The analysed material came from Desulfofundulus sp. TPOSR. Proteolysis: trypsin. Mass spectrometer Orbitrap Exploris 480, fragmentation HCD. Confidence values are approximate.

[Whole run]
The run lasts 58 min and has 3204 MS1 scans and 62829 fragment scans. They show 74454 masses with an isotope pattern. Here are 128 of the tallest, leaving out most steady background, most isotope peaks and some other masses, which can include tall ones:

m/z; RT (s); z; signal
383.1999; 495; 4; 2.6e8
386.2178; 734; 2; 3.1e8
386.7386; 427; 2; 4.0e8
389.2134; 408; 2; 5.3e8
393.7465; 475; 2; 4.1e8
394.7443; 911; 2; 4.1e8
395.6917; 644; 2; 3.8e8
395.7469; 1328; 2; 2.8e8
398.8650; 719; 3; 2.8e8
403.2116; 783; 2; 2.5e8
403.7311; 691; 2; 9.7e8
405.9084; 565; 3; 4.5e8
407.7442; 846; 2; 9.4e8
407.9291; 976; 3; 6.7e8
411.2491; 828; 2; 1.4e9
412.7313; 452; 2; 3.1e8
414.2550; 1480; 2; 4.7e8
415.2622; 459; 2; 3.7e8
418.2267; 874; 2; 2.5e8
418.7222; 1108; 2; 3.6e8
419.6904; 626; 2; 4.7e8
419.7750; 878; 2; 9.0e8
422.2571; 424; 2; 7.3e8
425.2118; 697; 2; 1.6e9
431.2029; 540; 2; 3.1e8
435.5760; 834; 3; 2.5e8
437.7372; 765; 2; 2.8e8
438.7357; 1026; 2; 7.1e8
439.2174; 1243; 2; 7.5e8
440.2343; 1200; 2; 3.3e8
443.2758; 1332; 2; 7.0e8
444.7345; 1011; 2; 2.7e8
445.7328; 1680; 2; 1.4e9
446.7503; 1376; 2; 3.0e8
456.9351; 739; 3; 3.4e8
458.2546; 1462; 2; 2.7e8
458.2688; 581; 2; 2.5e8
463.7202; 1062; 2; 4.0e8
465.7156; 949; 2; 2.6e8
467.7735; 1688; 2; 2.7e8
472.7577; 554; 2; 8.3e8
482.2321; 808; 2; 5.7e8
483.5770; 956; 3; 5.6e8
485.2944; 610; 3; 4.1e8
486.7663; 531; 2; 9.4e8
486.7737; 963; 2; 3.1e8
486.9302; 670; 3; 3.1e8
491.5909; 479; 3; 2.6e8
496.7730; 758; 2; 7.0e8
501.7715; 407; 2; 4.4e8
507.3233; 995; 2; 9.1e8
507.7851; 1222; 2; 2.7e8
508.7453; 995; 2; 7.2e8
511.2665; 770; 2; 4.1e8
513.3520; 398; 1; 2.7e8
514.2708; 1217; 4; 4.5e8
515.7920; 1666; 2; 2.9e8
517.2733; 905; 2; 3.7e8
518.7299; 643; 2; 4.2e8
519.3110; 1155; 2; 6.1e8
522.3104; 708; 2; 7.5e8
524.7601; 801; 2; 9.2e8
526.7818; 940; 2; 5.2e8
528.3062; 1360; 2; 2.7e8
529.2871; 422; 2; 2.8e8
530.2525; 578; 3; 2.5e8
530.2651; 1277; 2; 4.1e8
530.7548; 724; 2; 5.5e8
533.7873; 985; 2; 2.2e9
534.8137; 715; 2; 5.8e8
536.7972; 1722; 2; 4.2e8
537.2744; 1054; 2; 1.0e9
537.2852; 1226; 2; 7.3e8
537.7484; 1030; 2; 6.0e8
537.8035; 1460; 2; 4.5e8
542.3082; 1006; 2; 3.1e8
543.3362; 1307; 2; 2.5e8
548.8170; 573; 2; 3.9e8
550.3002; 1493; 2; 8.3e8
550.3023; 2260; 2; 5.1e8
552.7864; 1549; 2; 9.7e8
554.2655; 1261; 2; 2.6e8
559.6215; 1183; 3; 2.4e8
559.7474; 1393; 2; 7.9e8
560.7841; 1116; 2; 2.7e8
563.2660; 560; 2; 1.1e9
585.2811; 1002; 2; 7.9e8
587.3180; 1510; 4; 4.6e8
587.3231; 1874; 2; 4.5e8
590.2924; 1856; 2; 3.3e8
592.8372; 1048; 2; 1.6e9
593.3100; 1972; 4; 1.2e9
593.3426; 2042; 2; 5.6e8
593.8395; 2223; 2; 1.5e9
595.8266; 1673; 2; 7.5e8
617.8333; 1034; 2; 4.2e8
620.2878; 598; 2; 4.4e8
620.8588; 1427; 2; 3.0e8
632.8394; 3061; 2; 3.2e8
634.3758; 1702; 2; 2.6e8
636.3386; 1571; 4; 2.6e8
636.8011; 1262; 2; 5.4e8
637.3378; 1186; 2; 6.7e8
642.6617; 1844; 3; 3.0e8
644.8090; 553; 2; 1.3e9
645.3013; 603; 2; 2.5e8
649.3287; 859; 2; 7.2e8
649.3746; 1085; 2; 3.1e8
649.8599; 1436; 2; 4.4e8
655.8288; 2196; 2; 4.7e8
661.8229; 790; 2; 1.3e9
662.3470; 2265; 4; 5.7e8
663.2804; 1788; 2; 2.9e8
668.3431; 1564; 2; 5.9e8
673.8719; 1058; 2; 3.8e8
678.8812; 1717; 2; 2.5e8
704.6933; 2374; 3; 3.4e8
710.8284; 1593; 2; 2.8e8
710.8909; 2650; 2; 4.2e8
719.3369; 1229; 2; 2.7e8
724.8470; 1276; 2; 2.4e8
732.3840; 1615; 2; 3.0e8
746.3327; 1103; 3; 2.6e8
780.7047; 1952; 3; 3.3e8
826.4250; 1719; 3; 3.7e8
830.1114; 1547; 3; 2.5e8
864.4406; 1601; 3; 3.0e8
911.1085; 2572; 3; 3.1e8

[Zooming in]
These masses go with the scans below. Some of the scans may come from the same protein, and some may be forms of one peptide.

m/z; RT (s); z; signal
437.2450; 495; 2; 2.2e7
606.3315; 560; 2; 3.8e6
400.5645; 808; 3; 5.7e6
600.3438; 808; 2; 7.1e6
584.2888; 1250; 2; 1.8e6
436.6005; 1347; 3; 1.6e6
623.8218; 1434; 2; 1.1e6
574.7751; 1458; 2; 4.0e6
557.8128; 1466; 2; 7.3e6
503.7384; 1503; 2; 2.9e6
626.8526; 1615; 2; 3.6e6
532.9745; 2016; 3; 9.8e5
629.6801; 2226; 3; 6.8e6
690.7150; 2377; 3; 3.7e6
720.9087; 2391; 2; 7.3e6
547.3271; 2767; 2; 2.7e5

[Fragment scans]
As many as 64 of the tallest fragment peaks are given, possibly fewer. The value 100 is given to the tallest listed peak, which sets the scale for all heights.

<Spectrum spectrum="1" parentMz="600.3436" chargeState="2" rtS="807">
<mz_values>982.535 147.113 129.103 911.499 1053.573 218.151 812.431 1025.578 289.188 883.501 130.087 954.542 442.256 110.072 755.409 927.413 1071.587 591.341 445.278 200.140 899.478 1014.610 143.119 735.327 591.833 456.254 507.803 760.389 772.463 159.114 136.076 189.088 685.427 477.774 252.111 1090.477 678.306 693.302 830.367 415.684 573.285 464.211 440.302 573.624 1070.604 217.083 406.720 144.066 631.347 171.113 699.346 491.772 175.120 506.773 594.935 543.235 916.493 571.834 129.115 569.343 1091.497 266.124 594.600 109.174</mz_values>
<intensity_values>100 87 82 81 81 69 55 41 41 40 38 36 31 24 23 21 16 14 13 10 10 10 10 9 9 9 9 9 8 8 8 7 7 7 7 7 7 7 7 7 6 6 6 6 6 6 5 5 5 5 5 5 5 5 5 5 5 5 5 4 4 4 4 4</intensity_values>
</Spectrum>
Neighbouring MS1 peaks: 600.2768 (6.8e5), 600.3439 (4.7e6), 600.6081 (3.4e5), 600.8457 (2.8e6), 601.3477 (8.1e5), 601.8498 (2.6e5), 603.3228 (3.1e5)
What it could be:
- GLIREGEGVAAK: 99%
Ions assigned: [(129.103, "y(1)-H2O"), (129.115, "immonium R"), (130.087, "y(1)-NH3"), (143.119, "a(2)"), (147.113, "y(1)"), (171.113, "b(2)"), (200.140, "y(2)-H2O"), (218.151, "y(2)"), (289.188, "y(3)"), (406.720, "b(8) 2+"), (440.302, "b(4)"), (445.278, "y(5)"), (456.254, "b(9) 2+"), (491.772, "b(10) 2+"), (506.773, "y(10)-NH3 2+"), (569.343, "b(5)"), (571.834, "y(11) 2+"), (591.341, "precursor-H2O 2+"), (591.833, "precursor-NH3 2+"), (631.347, "y(7)"), (755.409, "b(7)"), (760.389, "y(8)"), (812.431, "b(8)"), (883.501, "a(9)"), (911.499, "b(9)"), (916.493, "y(9)"), (954.542, "a(10)"), (982.535, "b(10)"), (1025.578, "a(11)"), (1053.573, "b(11)")]

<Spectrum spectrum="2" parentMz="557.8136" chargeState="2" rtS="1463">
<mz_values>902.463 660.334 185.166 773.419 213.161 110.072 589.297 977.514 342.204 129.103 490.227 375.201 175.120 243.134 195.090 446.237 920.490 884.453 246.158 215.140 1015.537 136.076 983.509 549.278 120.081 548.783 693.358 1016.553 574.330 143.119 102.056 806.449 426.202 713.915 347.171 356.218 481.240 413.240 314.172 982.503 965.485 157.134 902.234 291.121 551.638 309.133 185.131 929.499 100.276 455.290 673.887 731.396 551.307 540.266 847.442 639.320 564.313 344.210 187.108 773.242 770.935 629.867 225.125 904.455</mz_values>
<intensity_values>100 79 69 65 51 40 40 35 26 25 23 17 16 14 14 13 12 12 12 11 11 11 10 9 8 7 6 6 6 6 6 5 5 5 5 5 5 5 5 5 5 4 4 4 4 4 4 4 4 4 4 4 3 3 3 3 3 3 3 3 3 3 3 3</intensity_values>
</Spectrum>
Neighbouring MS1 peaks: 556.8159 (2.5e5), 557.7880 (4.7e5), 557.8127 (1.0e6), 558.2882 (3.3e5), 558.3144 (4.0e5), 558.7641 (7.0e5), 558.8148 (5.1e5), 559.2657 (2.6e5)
What it could be:
- VLELAVDEAR: 99%
Ions assigned: [(102.056, "immonium E"), (157.134, "int(LA-CO)"), (175.120, "y(1)"), (185.131, "int(LA)"), (185.166, "a(2)"), (213.161, "b(2)"), (215.140, "int(LE-CO)"), (225.125, "int(LE-H2O)"), (243.134, "int(LE)"), (246.158, "y(2)"), (314.172, "int(ELA)"), (342.204, "b(3)"), (356.218, "int(LEL)"), (375.201, "y(3)"), (413.240, "int(ELAV)"), (455.290, "b(4)"), (490.227, "y(4)"), (589.297, "y(5)"), (660.334, "y(6)"), (773.419, "y(7)"), (884.453, "y(8)-H2O"), (902.463, "y(8)")]

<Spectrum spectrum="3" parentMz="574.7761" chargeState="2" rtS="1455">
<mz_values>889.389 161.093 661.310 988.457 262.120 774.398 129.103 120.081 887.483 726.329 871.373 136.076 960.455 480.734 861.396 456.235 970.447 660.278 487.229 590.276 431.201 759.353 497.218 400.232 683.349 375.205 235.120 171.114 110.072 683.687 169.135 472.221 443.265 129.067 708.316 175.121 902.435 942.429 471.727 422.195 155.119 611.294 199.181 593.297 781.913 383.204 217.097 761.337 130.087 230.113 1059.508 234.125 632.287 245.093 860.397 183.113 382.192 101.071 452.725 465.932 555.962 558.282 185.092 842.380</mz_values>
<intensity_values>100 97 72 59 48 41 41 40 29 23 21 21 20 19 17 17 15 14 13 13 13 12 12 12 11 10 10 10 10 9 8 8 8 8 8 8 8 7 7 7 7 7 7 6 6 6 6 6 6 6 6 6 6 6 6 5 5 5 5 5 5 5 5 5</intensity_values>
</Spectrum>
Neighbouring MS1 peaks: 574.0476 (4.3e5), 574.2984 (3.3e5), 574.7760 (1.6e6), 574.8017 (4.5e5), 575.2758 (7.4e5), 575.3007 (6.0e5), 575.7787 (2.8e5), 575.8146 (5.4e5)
What it could be:
- GATPHFDYVAA: 99%
Ions assigned: [(101.071, "a(2)"), (110.072, "immonium H"), (120.081, "immonium F"), (129.067, "b(2)"), (136.076, "immonium Y"), (161.093, "y(2)"), (171.114, "int(VA)"), (230.113, "b(3)"), (235.120, "int(PH)"), (382.192, "int(PHF)"), (497.218, "int(PHFD)"), (593.297, "b(6)-H2O"), (611.294, "b(6)"), (660.278, "int(PHFDY)"), (708.316, "b(7)-H2O"), (726.329, "b(7)"), (759.353, "int(PHFDYV)"), (861.396, "a(8)"), (871.373, "b(8)-H2O"), (889.389, "b(8)"), (970.447, "b(9)-H2O"), (988.457, "b(9)"), (1059.508, "b(10)")]

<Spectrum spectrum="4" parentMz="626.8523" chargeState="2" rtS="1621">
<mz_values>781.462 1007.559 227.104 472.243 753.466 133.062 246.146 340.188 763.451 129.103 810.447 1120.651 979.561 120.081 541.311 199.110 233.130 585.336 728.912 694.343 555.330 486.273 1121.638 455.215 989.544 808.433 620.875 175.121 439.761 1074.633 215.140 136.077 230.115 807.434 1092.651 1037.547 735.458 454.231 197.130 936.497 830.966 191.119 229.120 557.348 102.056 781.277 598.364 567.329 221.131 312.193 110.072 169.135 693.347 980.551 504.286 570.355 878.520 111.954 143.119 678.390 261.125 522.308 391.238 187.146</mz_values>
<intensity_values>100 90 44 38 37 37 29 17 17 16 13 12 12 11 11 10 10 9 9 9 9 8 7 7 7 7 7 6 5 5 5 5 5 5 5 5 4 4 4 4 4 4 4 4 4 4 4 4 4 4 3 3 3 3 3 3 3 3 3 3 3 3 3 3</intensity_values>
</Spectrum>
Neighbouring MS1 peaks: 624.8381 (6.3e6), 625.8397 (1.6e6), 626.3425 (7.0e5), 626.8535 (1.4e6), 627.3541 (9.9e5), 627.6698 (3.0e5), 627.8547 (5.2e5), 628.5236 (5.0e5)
What it could be:
- ETVRVPVPEIN: 99%
Ions assigned: [(102.056, "a(1)"), (133.062, "y(1)"), (169.135, "int(VP-CO)"), (197.130, "int(VP)"), (199.110, "int(PE-CO)"), (227.104, "int(PE)"), (229.120, "y(2)-NH3"), (246.146, "y(2)"), (340.188, "int(PEI)"), (391.238, "b(7) 2+"), (439.761, "b(8) 2+"), (454.231, "y(4)-H2O"), (455.215, "y(4)-NH3"), (472.243, "y(4)"), (486.273, "b(4)"), (504.286, "b(9) 2+"), (557.348, "a(5)"), (567.329, "b(5)-H2O"), (585.336, "b(5)"), (753.466, "a(7)"), (763.451, "b(7)-H2O"), (781.462, "b(7)"), (878.520, "b(8)"), (979.561, "a(9)"), (989.544, "b(9)-H2O"), (1007.559, "b(9)"), (1092.651, "a(10)"), (1120.651, "b(10)")]

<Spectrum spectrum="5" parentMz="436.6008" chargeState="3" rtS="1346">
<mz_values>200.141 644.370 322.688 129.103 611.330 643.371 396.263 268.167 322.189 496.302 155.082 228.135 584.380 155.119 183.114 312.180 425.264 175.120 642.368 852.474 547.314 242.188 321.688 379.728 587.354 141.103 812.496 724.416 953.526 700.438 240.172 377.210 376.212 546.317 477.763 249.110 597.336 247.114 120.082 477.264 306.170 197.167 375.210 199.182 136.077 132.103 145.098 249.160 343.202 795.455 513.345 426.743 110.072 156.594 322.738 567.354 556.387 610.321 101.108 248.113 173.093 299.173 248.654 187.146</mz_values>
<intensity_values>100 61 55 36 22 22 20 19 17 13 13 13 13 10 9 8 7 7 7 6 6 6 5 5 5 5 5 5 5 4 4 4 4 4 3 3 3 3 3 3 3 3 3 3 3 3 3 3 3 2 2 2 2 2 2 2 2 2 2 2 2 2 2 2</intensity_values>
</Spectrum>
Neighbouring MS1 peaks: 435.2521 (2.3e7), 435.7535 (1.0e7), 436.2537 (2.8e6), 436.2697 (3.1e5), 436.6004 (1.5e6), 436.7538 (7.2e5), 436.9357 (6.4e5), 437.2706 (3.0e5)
What it could be:
- KLLTGALDALHR: 99%
Ions assigned: [(101.108, "a(1)"), (110.072, "immonium H"), (156.594, "y(2) 2+"), (175.120, "y(1)"), (242.188, "b(2)"), (248.654, "y(4) 2+"), (306.170, "y(5) 2+"), (312.180, "y(2)"), (322.189, "int(ALH)"), (343.202, "int(LTGA)"), (425.264, "y(3)"), (426.743, "y(8) 2+"), (477.264, "y(9) 2+"), (477.763, "y(9) 2+ isotope"), (496.302, "y(4)"), (513.345, "b(5)"), (556.387, "a(6)"), (567.354, "b(6)-NH3"), (584.380, "b(6)"), (611.330, "y(5)"), (724.416, "y(6)"), (795.455, "y(7)"), (812.496, "b(8)"), (852.474, "y(8)"), (953.526, "y(9)")]

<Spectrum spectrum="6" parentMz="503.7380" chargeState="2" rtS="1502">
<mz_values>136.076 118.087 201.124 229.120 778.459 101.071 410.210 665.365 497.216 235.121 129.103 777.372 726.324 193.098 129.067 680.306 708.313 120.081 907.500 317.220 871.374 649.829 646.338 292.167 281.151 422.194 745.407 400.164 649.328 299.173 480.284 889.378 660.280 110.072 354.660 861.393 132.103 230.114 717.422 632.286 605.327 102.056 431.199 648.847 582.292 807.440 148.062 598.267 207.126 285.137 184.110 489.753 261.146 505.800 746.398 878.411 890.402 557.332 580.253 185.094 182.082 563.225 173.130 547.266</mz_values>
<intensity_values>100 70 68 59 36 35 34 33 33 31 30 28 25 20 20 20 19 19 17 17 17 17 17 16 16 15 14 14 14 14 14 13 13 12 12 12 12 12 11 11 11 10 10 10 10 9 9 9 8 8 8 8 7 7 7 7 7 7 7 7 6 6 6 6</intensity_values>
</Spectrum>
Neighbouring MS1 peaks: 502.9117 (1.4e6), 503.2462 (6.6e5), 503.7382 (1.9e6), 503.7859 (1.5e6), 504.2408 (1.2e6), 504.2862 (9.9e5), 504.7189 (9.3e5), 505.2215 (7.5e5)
Relative to scan 3, this peptide measures about 142.08 Da lighter. The peaks in common include that scan's b(2), b(3), b(7) and b(8).
What it could be:
- GATPHFDYV: 95%
Ions assigned: [(101.071, "a(2)"), (110.072, "immonium H"), (118.087, "y(1)"), (120.081, "immonium F"), (129.067, "b(2)"), (136.076, "immonium Y"), (230.114, "b(3)"), (281.151, "y(2)"), (354.660, "b(7)-H2O 2+"), (400.164, "int(HFD)"), (497.216, "int(PHFD)"), (563.225, "int(HFDY)"), (660.280, "int(PHFDY)"), (680.306, "y(5)"), (708.313, "b(7)-H2O"), (726.324, "b(7)"), (861.393, "a(8)"), (871.374, "b(8)-H2O"), (878.411, "y(7)"), (889.378, "b(8)")]

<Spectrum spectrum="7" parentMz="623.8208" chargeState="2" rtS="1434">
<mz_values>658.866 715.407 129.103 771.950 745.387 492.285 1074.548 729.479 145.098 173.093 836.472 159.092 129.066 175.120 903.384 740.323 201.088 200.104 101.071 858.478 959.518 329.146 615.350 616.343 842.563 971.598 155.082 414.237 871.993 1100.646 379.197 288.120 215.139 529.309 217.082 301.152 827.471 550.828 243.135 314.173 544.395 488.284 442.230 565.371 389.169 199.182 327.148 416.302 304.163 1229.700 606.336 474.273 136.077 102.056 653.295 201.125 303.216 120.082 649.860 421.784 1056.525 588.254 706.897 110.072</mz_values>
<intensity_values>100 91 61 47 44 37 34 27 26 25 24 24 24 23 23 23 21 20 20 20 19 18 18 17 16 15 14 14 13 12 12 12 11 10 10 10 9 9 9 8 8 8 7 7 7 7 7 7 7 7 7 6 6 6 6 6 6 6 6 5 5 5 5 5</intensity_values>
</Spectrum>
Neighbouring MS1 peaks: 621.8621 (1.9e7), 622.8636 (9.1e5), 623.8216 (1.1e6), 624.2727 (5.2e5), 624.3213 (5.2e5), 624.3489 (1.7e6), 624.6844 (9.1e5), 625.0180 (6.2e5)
What it could be:
- TADTLEQAIER: 75%
- TADTIEQAIER: 20%
Ions assigned (best match): [(101.071, "immonium Q"), (102.056, "immonium E"), (145.098, "a(2)"), (155.082, "b(2)-H2O"), (173.093, "b(2)"), (175.120, "y(1)"), (288.120, "b(3)"), (304.163, "y(2)"), (314.173, "int(AIE)"), (329.146, "int(EQA)"), (389.169, "b(4)"), (442.230, "int(LEQA)"), (488.284, "y(4)"), (616.343, "y(5)"), (745.387, "y(6)"), (858.478, "y(7)"), (959.518, "y(8)"), (1074.548, "y(9)")]

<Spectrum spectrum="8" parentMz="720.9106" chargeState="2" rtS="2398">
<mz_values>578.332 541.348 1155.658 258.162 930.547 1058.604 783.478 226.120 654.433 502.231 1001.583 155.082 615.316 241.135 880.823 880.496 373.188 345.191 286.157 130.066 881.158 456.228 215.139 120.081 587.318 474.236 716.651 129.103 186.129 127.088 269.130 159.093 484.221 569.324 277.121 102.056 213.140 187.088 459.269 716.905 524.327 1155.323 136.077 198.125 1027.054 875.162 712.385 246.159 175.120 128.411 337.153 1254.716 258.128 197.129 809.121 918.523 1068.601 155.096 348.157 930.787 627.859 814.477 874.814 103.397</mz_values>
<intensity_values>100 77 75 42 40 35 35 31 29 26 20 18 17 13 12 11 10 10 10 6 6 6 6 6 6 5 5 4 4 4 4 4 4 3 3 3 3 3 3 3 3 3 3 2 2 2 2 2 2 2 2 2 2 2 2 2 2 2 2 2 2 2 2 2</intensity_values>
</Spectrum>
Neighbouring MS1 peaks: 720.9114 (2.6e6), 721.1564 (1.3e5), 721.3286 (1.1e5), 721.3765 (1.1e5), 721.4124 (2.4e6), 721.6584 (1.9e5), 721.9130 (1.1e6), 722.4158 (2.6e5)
What it could be:
- WVPGAFEIPVVAR: 99%
Ions assigned: [(102.056, "immonium E"), (120.081, "immonium F"), (127.088, "int(PG-CO)"), (155.082, "int(PG)"), (159.093, "immonium W"), (175.120, "y(1)"), (197.129, "int(VP)"), (226.120, "int(PGA)"), (246.159, "y(2)"), (258.162, "a(2)"), (277.121, "int(FE)"), (286.157, "b(2)"), (348.157, "int(AFE)"), (373.188, "int(PGAF)"), (502.231, "int(PGAFE)"), (524.327, "y(5)-NH3"), (541.348, "y(5)"), (569.324, "y(11)-H2O 2+"), (578.332, "y(11) 2+"), (615.316, "int(PGAFEI)"), (654.433, "y(6)"), (783.478, "y(7)"), (930.547, "y(8)"), (1001.583, "y(9)"), (1058.604, "y(10)"), (1155.658, "y(11)"), (1254.716, "y(12)")]

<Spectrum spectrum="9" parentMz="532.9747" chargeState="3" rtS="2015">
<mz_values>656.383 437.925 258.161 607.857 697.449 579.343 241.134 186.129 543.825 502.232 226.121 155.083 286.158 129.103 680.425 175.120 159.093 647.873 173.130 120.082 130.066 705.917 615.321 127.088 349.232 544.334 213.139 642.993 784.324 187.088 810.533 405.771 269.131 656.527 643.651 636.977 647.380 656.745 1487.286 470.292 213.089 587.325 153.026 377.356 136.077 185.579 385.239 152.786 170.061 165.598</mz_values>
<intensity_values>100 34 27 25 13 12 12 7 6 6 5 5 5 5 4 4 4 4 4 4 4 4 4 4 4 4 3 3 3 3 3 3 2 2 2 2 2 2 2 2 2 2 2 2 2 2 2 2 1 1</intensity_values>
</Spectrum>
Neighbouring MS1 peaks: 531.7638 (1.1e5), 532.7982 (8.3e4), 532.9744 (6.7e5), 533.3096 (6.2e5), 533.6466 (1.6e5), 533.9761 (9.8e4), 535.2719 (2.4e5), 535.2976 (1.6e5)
Compared with scan 8, the neutral mass is about 156.10 Da heavier. Recurring here: that scan's b(2) and y(1). Shifted by that mass, divided by the ion's charge: that scan's y(5) to 697.449 (y(6) here), y(6) to 810.533 (y(7) here), y(11) 2+ to 656.383 (y(12) 2+ here).
What it could be:
- WVPGAFEIPVVARR: 99%
Ions assigned: [(120.082, "immonium F"), (127.088, "int(PG-CO)"), (155.083, "int(PG)"), (159.093, "immonium W"), (175.120, "y(1)"), (226.121, "int(PGA)"), (258.161, "a(2)"), (286.158, "b(2)"), (349.232, "y(6) 2+"), (405.771, "y(7) 2+"), (437.925, "y(12) 3+"), (470.292, "y(8) 2+"), (502.232, "int(PGAFE)"), (543.825, "y(9) 2+"), (579.343, "y(10) 2+"), (607.857, "y(11) 2+"), (615.321, "int(PGAFEI)"), (647.380, "y(12)-H2O 2+"), (647.873, "y(12)-NH3 2+"), (656.383, "y(12) 2+"), (680.425, "y(6)-NH3"), (697.449, "y(6)"), (705.917, "y(13) 2+"), (810.533, "y(7)")]

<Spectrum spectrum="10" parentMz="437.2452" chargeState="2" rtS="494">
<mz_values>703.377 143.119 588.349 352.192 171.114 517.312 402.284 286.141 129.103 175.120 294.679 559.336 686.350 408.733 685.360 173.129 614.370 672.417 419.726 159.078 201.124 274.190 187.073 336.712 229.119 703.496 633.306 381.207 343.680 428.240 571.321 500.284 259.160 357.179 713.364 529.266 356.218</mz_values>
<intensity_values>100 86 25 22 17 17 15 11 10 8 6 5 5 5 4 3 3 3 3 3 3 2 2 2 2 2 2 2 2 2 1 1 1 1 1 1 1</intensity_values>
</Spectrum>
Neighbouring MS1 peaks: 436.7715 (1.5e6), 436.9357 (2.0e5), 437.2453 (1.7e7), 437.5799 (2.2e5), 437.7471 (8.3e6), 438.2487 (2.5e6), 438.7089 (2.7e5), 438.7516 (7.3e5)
What it could be:
- GIDADKVR: 99%
Ions assigned: [(143.119, "a(2)"), (159.078, "int(DA-CO)"), (171.114, "b(2)"), (175.120, "y(1)"), (187.073, "int(DA)"), (201.124, "int(ID-CO)"), (229.119, "int(ID)"), (259.160, "y(4) 2+"), (274.190, "y(2)"), (286.141, "b(3)"), (294.679, "y(5) 2+"), (343.680, "y(6)-NH3 2+"), (352.192, "y(6) 2+"), (357.179, "b(4)"), (402.284, "y(3)"), (408.733, "y(7) 2+"), (428.240, "precursor-H2O 2+"), (500.284, "y(4)-NH3"), (517.312, "y(4)"), (571.321, "y(5)-NH3"), (588.349, "y(5)"), (685.360, "y(6)-H2O"), (686.350, "y(6)-NH3"), (703.377, "y(6)")]

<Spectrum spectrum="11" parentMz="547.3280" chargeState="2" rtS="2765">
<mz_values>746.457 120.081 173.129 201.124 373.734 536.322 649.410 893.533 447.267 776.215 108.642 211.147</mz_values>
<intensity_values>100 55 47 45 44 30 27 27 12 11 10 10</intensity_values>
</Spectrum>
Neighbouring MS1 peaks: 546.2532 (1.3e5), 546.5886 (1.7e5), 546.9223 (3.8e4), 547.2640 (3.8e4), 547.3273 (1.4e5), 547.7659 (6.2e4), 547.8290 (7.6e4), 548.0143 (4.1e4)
What it could be:
- SIFPITRLF: 99%
Ions assigned: [(120.081, "immonium F"), (173.129, "a(2)"), (201.124, "b(2)"), (211.147, "int(PI)"), (373.734, "y(6) 2+"), (447.267, "y(7) 2+"), (536.322, "y(4)"), (649.410, "y(5)"), (746.457, "y(6)"), (893.533, "y(7)")]

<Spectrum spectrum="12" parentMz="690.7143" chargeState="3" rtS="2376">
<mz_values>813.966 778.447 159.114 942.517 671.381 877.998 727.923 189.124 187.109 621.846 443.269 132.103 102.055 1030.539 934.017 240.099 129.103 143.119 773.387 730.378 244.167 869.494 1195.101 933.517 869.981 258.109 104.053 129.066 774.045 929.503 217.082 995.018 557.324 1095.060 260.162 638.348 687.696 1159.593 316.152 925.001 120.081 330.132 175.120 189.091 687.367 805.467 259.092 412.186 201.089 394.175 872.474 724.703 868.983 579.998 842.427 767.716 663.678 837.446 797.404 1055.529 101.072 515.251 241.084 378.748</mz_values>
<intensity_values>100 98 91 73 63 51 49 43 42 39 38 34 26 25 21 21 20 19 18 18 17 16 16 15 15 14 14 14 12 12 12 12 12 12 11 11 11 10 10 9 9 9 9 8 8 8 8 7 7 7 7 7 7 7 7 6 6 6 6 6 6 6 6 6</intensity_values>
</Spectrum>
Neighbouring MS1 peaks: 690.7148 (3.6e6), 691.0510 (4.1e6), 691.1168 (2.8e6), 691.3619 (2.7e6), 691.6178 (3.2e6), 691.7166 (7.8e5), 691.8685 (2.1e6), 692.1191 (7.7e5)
What it could be:
- SVEQATLVEIDERVIAAAR: 99%
Ions assigned: [(101.072, "immonium Q"), (102.055, "immonium E"), (159.114, "a(2)"), (175.120, "y(1)"), (187.109, "b(2)"), (240.099, "int(EQ-H2O)"), (258.109, "int(EQ)"), (316.152, "b(3)"), (378.748, "y(7) 2+"), (443.269, "y(8) 2+"), (515.251, "b(5)"), (557.324, "y(10) 2+"), (621.846, "y(11) 2+"), (671.381, "y(12) 2+"), (727.923, "y(13) 2+"), (778.447, "y(14) 2+"), (813.966, "y(15) 2+"), (868.983, "y(16)-H2O 2+"), (877.998, "y(16) 2+"), (933.517, "y(17)-H2O 2+"), (934.017, "y(17)-H2O 2+ isotope"), (942.517, "y(17) 2+")]

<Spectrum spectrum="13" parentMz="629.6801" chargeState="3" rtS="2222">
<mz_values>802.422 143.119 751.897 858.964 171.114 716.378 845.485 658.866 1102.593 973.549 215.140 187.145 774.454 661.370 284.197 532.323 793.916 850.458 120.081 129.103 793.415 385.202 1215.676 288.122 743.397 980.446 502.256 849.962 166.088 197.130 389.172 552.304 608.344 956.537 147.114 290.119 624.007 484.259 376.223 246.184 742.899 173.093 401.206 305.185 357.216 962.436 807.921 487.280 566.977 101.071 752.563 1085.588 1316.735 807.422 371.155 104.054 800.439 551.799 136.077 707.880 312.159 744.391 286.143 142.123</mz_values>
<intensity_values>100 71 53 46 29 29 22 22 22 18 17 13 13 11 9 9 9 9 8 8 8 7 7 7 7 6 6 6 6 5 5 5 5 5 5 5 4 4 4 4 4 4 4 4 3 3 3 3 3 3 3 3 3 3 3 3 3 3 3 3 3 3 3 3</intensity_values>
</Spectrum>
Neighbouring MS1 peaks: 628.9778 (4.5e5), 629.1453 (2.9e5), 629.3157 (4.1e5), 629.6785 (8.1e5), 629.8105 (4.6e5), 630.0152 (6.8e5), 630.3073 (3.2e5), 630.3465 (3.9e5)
What it could be:
- GIITADTLEQAIERAGTK: 99%
Ions assigned: [(101.071, "immonium Q"), (129.103, "y(1)-H2O"), (143.119, "a(2)"), (147.114, "y(1)"), (171.114, "b(2)"), (173.093, "int(TA)"), (187.145, "int(IT-CO)"), (197.130, "int(IT-H2O)"), (215.140, "int(IT)"), (284.197, "b(3)"), (288.122, "int(TAD)"), (305.185, "y(3)"), (376.223, "y(4)"), (389.172, "int(TADT)"), (401.206, "int(ITAD)"), (487.280, "y(9) 2+"), (532.323, "y(5)"), (551.799, "y(10) 2+"), (608.344, "y(11) 2+"), (624.007, "precursor-NH3 3+"), (658.866, "y(12) 2+"), (661.370, "y(6)"), (716.378, "y(13) 2+"), (742.899, "y(14)-H2O 2+"), (743.397, "y(14)-H2O 2+ isotope"), (751.897, "y(14) 2+"), (774.454, "y(7)"), (793.415, "y(15)-H2O 2+"), (793.916, "y(15)-NH3 2+"), (802.422, "y(15) 2+"), (845.485, "y(8)"), (849.962, "y(16)-H2O 2+"), (850.458, "y(16)-NH3 2+"), (858.964, "y(16) 2+"), (973.549, "y(9)"), (1102.593, "y(10)"), (1215.676, "y(11)"), (1316.735, "y(12)")]

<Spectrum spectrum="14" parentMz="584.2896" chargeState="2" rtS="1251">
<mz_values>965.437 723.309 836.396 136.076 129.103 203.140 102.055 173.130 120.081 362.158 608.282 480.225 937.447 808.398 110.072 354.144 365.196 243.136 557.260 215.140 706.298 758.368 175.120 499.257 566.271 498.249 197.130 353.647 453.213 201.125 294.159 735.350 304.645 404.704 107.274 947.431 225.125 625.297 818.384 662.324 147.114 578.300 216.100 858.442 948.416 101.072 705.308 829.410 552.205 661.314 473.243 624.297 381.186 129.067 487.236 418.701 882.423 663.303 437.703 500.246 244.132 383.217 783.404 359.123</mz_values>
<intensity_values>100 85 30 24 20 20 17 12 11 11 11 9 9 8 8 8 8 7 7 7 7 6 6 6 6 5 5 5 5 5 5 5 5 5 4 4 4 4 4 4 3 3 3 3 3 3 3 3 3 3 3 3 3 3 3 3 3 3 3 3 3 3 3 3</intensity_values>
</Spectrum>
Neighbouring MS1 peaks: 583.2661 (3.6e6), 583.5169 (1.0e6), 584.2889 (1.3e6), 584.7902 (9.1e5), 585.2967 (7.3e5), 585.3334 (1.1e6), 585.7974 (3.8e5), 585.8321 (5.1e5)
What it could be:
- HGVADQDIEIA: 99%
Ions assigned: [(101.072, "immonium Q"), (102.055, "immonium E"), (110.072, "immonium H"), (203.140, "y(2)"), (215.140, "int(IE-CO)"), (225.125, "int(IE-H2O)"), (243.136, "int(IE)"), (294.159, "b(3)"), (304.645, "b(6) 2+"), (353.647, "b(7)-NH3 2+"), (359.123, "int(DQD)"), (362.158, "b(7) 2+"), (365.196, "b(4)"), (418.701, "b(8) 2+"), (480.225, "b(5)"), (608.282, "b(6)"), (723.309, "b(7)"), (808.398, "a(8)"), (818.384, "b(8)-H2O"), (836.396, "b(8)"), (937.447, "a(9)"), (947.431, "b(9)-H2O"), (948.416, "b(9)-NH3"), (965.437, "b(9)")]

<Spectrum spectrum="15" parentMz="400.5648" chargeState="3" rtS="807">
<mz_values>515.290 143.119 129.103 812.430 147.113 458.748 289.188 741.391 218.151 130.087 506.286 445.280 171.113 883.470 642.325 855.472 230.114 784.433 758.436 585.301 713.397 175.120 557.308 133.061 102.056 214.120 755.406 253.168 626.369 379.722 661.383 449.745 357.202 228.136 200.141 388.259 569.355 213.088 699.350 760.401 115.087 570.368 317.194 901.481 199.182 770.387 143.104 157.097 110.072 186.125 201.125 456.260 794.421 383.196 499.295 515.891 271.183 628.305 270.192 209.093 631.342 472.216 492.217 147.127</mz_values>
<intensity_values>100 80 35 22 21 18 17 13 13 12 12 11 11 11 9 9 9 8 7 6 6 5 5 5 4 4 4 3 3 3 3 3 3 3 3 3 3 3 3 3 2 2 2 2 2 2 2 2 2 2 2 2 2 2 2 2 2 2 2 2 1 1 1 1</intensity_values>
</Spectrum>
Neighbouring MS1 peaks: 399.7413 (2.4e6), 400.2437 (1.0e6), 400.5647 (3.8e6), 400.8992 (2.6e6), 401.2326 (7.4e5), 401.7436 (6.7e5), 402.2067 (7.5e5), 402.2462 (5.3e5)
Same neutral mass as scan 1, in a different charge state and at about the same time. The peaks in common include that scan's b(2), b(7), b(8), y(1), y(2), y(3), y(5) and y(7).
What it could be:
- GLIREGEGVAAK: 99%
Ions assigned: [(102.056, "immonium E"), (129.103, "y(1)-H2O"), (130.087, "y(1)-NH3"), (143.119, "a(2)"), (147.113, "y(1)"), (157.097, "int(GV)"), (171.113, "b(2)"), (200.141, "y(2)-H2O"), (201.125, "y(2)-NH3"), (218.151, "y(2)"), (228.136, "int(GVA)"), (270.192, "int(IR)"), (289.188, "y(3)"), (388.259, "y(4)"), (445.280, "y(5)"), (449.745, "y(9)-H2O 2+"), (456.260, "int(IREG)"), (458.748, "y(9) 2+"), (472.216, "int(REGE)"), (506.286, "y(10)-H2O 2+"), (515.290, "y(10) 2+"), (626.369, "b(6)"), (631.342, "y(7)"), (755.406, "b(7)"), (784.433, "a(8)"), (794.421, "b(8)-H2O"), (812.430, "b(8)")]

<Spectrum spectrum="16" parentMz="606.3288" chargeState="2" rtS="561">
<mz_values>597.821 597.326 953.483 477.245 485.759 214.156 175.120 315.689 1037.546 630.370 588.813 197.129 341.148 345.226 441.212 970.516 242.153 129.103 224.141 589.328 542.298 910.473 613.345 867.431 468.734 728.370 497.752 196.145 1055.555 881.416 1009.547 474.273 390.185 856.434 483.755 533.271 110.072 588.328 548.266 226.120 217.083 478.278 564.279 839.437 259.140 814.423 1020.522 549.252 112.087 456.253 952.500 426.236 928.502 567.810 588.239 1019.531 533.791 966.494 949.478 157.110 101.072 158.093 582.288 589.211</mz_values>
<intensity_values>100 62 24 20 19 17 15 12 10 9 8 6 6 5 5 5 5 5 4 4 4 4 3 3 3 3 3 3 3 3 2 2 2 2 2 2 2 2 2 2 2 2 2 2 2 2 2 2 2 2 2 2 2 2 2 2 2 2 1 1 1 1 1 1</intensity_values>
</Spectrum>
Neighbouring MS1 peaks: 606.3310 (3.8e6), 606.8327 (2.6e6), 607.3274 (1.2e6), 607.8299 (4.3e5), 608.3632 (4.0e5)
What it could be:
- QLPQDREVAR: 99%
Ions assigned: [(101.072, "a(1)"), (112.087, "immonium R-NH3"), (157.110, "y(1)-H2O"), (158.093, "y(1)-NH3"), (175.120, "y(1)"), (214.156, "a(2)"), (224.141, "b(2)-H2O"), (226.120, "int(PQ)"), (242.153, "b(2)"), (315.689, "y(5) 2+"), (341.148, "int(PQD)"), (345.226, "y(3)"), (456.253, "y(4)-H2O"), (474.273, "y(4)"), (477.245, "y(8)-NH3 2+"), (483.755, "b(8) 2+"), (485.759, "y(8) 2+"), (533.791, "y(9)-NH3 2+"), (542.298, "y(9) 2+"), (564.279, "b(5)-H2O"), (582.288, "b(5)"), (597.326, "precursor-H2O 2+"), (597.821, "precursor-NH3 2+"), (613.345, "y(5)-NH3"), (630.370, "y(5)"), (728.370, "y(6)-NH3"), (839.437, "a(7)"), (856.434, "y(7)-NH3"), (867.431, "b(7)"), (949.478, "b(8)-NH3"), (952.500, "y(8)-H2O"), (953.483, "y(8)-NH3"), (966.494, "b(8)"), (970.516, "y(8)"), (1009.547, "a(9)"), (1019.531, "b(9)-H2O"), (1020.522, "b(9)-NH3"), (1037.546, "b(9)")]

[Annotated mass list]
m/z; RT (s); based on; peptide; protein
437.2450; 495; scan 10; GIDADKVR; ATP-dependent Clp protease ATP-binding subunit ClpC (A0A1M6JZ95)
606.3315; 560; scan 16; QLPQDREVAR; MinD superfamily P-loop ATPase, contains an inserted ferredoxin domain (A0A1M6I8J6)
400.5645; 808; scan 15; GLIREGEGVAAK; ATP-dependent Clp protease ATP-binding subunit ClpC (A0A1M6JZ95)
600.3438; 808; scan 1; GLIREGEGVAAK; ATP-dependent Clp protease ATP-binding subunit ClpC (A0A1M6JZ95)
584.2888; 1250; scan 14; HGVADQDIEIA; ribH
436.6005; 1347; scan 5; KLLTGALDALHR; ribH
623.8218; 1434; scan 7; TADTLEQAIER (I or L uncertain); ribH
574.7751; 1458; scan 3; GATPHFDYVAA; ribH
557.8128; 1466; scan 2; VLELAVDEAR; ATP-dependent Clp protease ATP-binding subunit ClpC (A0A1M6JZ95)
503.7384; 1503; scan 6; GATPHFDYV; ribH
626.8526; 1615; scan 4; ETVRVPVPEIN; MinD superfamily P-loop ATPase, contains an inserted ferredoxin domain (A0A1M6I8J6)
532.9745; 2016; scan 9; WVPGAFEIPVVARR; ribH
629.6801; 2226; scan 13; GIITADTLEQAIERAGTK; ribH
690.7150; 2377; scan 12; SVEQATLVEIDERVIAAAR; speE
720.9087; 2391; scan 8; WVPGAFEIPVVAR; ribH
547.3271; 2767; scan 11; SIFPITRLF; speE

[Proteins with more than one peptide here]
- Scans 1, 2, 10 and 15: 3 peptides of ATP-dependent Clp protease ATP-binding subunit ClpC (SAMN02745219_02750, A0A1M6JZ95, Desulfofundulus thermosubterraneus). These scans cover residues 37-48, 54-61 and 88-97 of its 828 residues.
- Scans 3, 5, 6, 7, 8, 9, 13 and 14: 8 peptides of 6,7-dimethyl-8-ribityllumazine synthase (ribH, A0A1M6KFX8, Desulfofundulus thermosubterraneus). These scans cover residues 30-66, 85-95 and 115-132 of its 155 residues.
- Scans 4 and 16: 2 peptides of MinD superfamily P-loop ATPase, contains an inserted ferredoxin domain (SAMN02745219_02245, A0A1M6I8J6, Desulfofundulus thermosubterraneus). These scans cover residues 55-65 and 240-249 of its 285 residues.
- Scans 11 and 12: 2 peptides of Polyamine aminopropyltransferase (speE, A0A1M6L4E5, Desulfofundulus thermosubterraneus). These scans cover residues 98-116 and 208-216 of its 277 residues.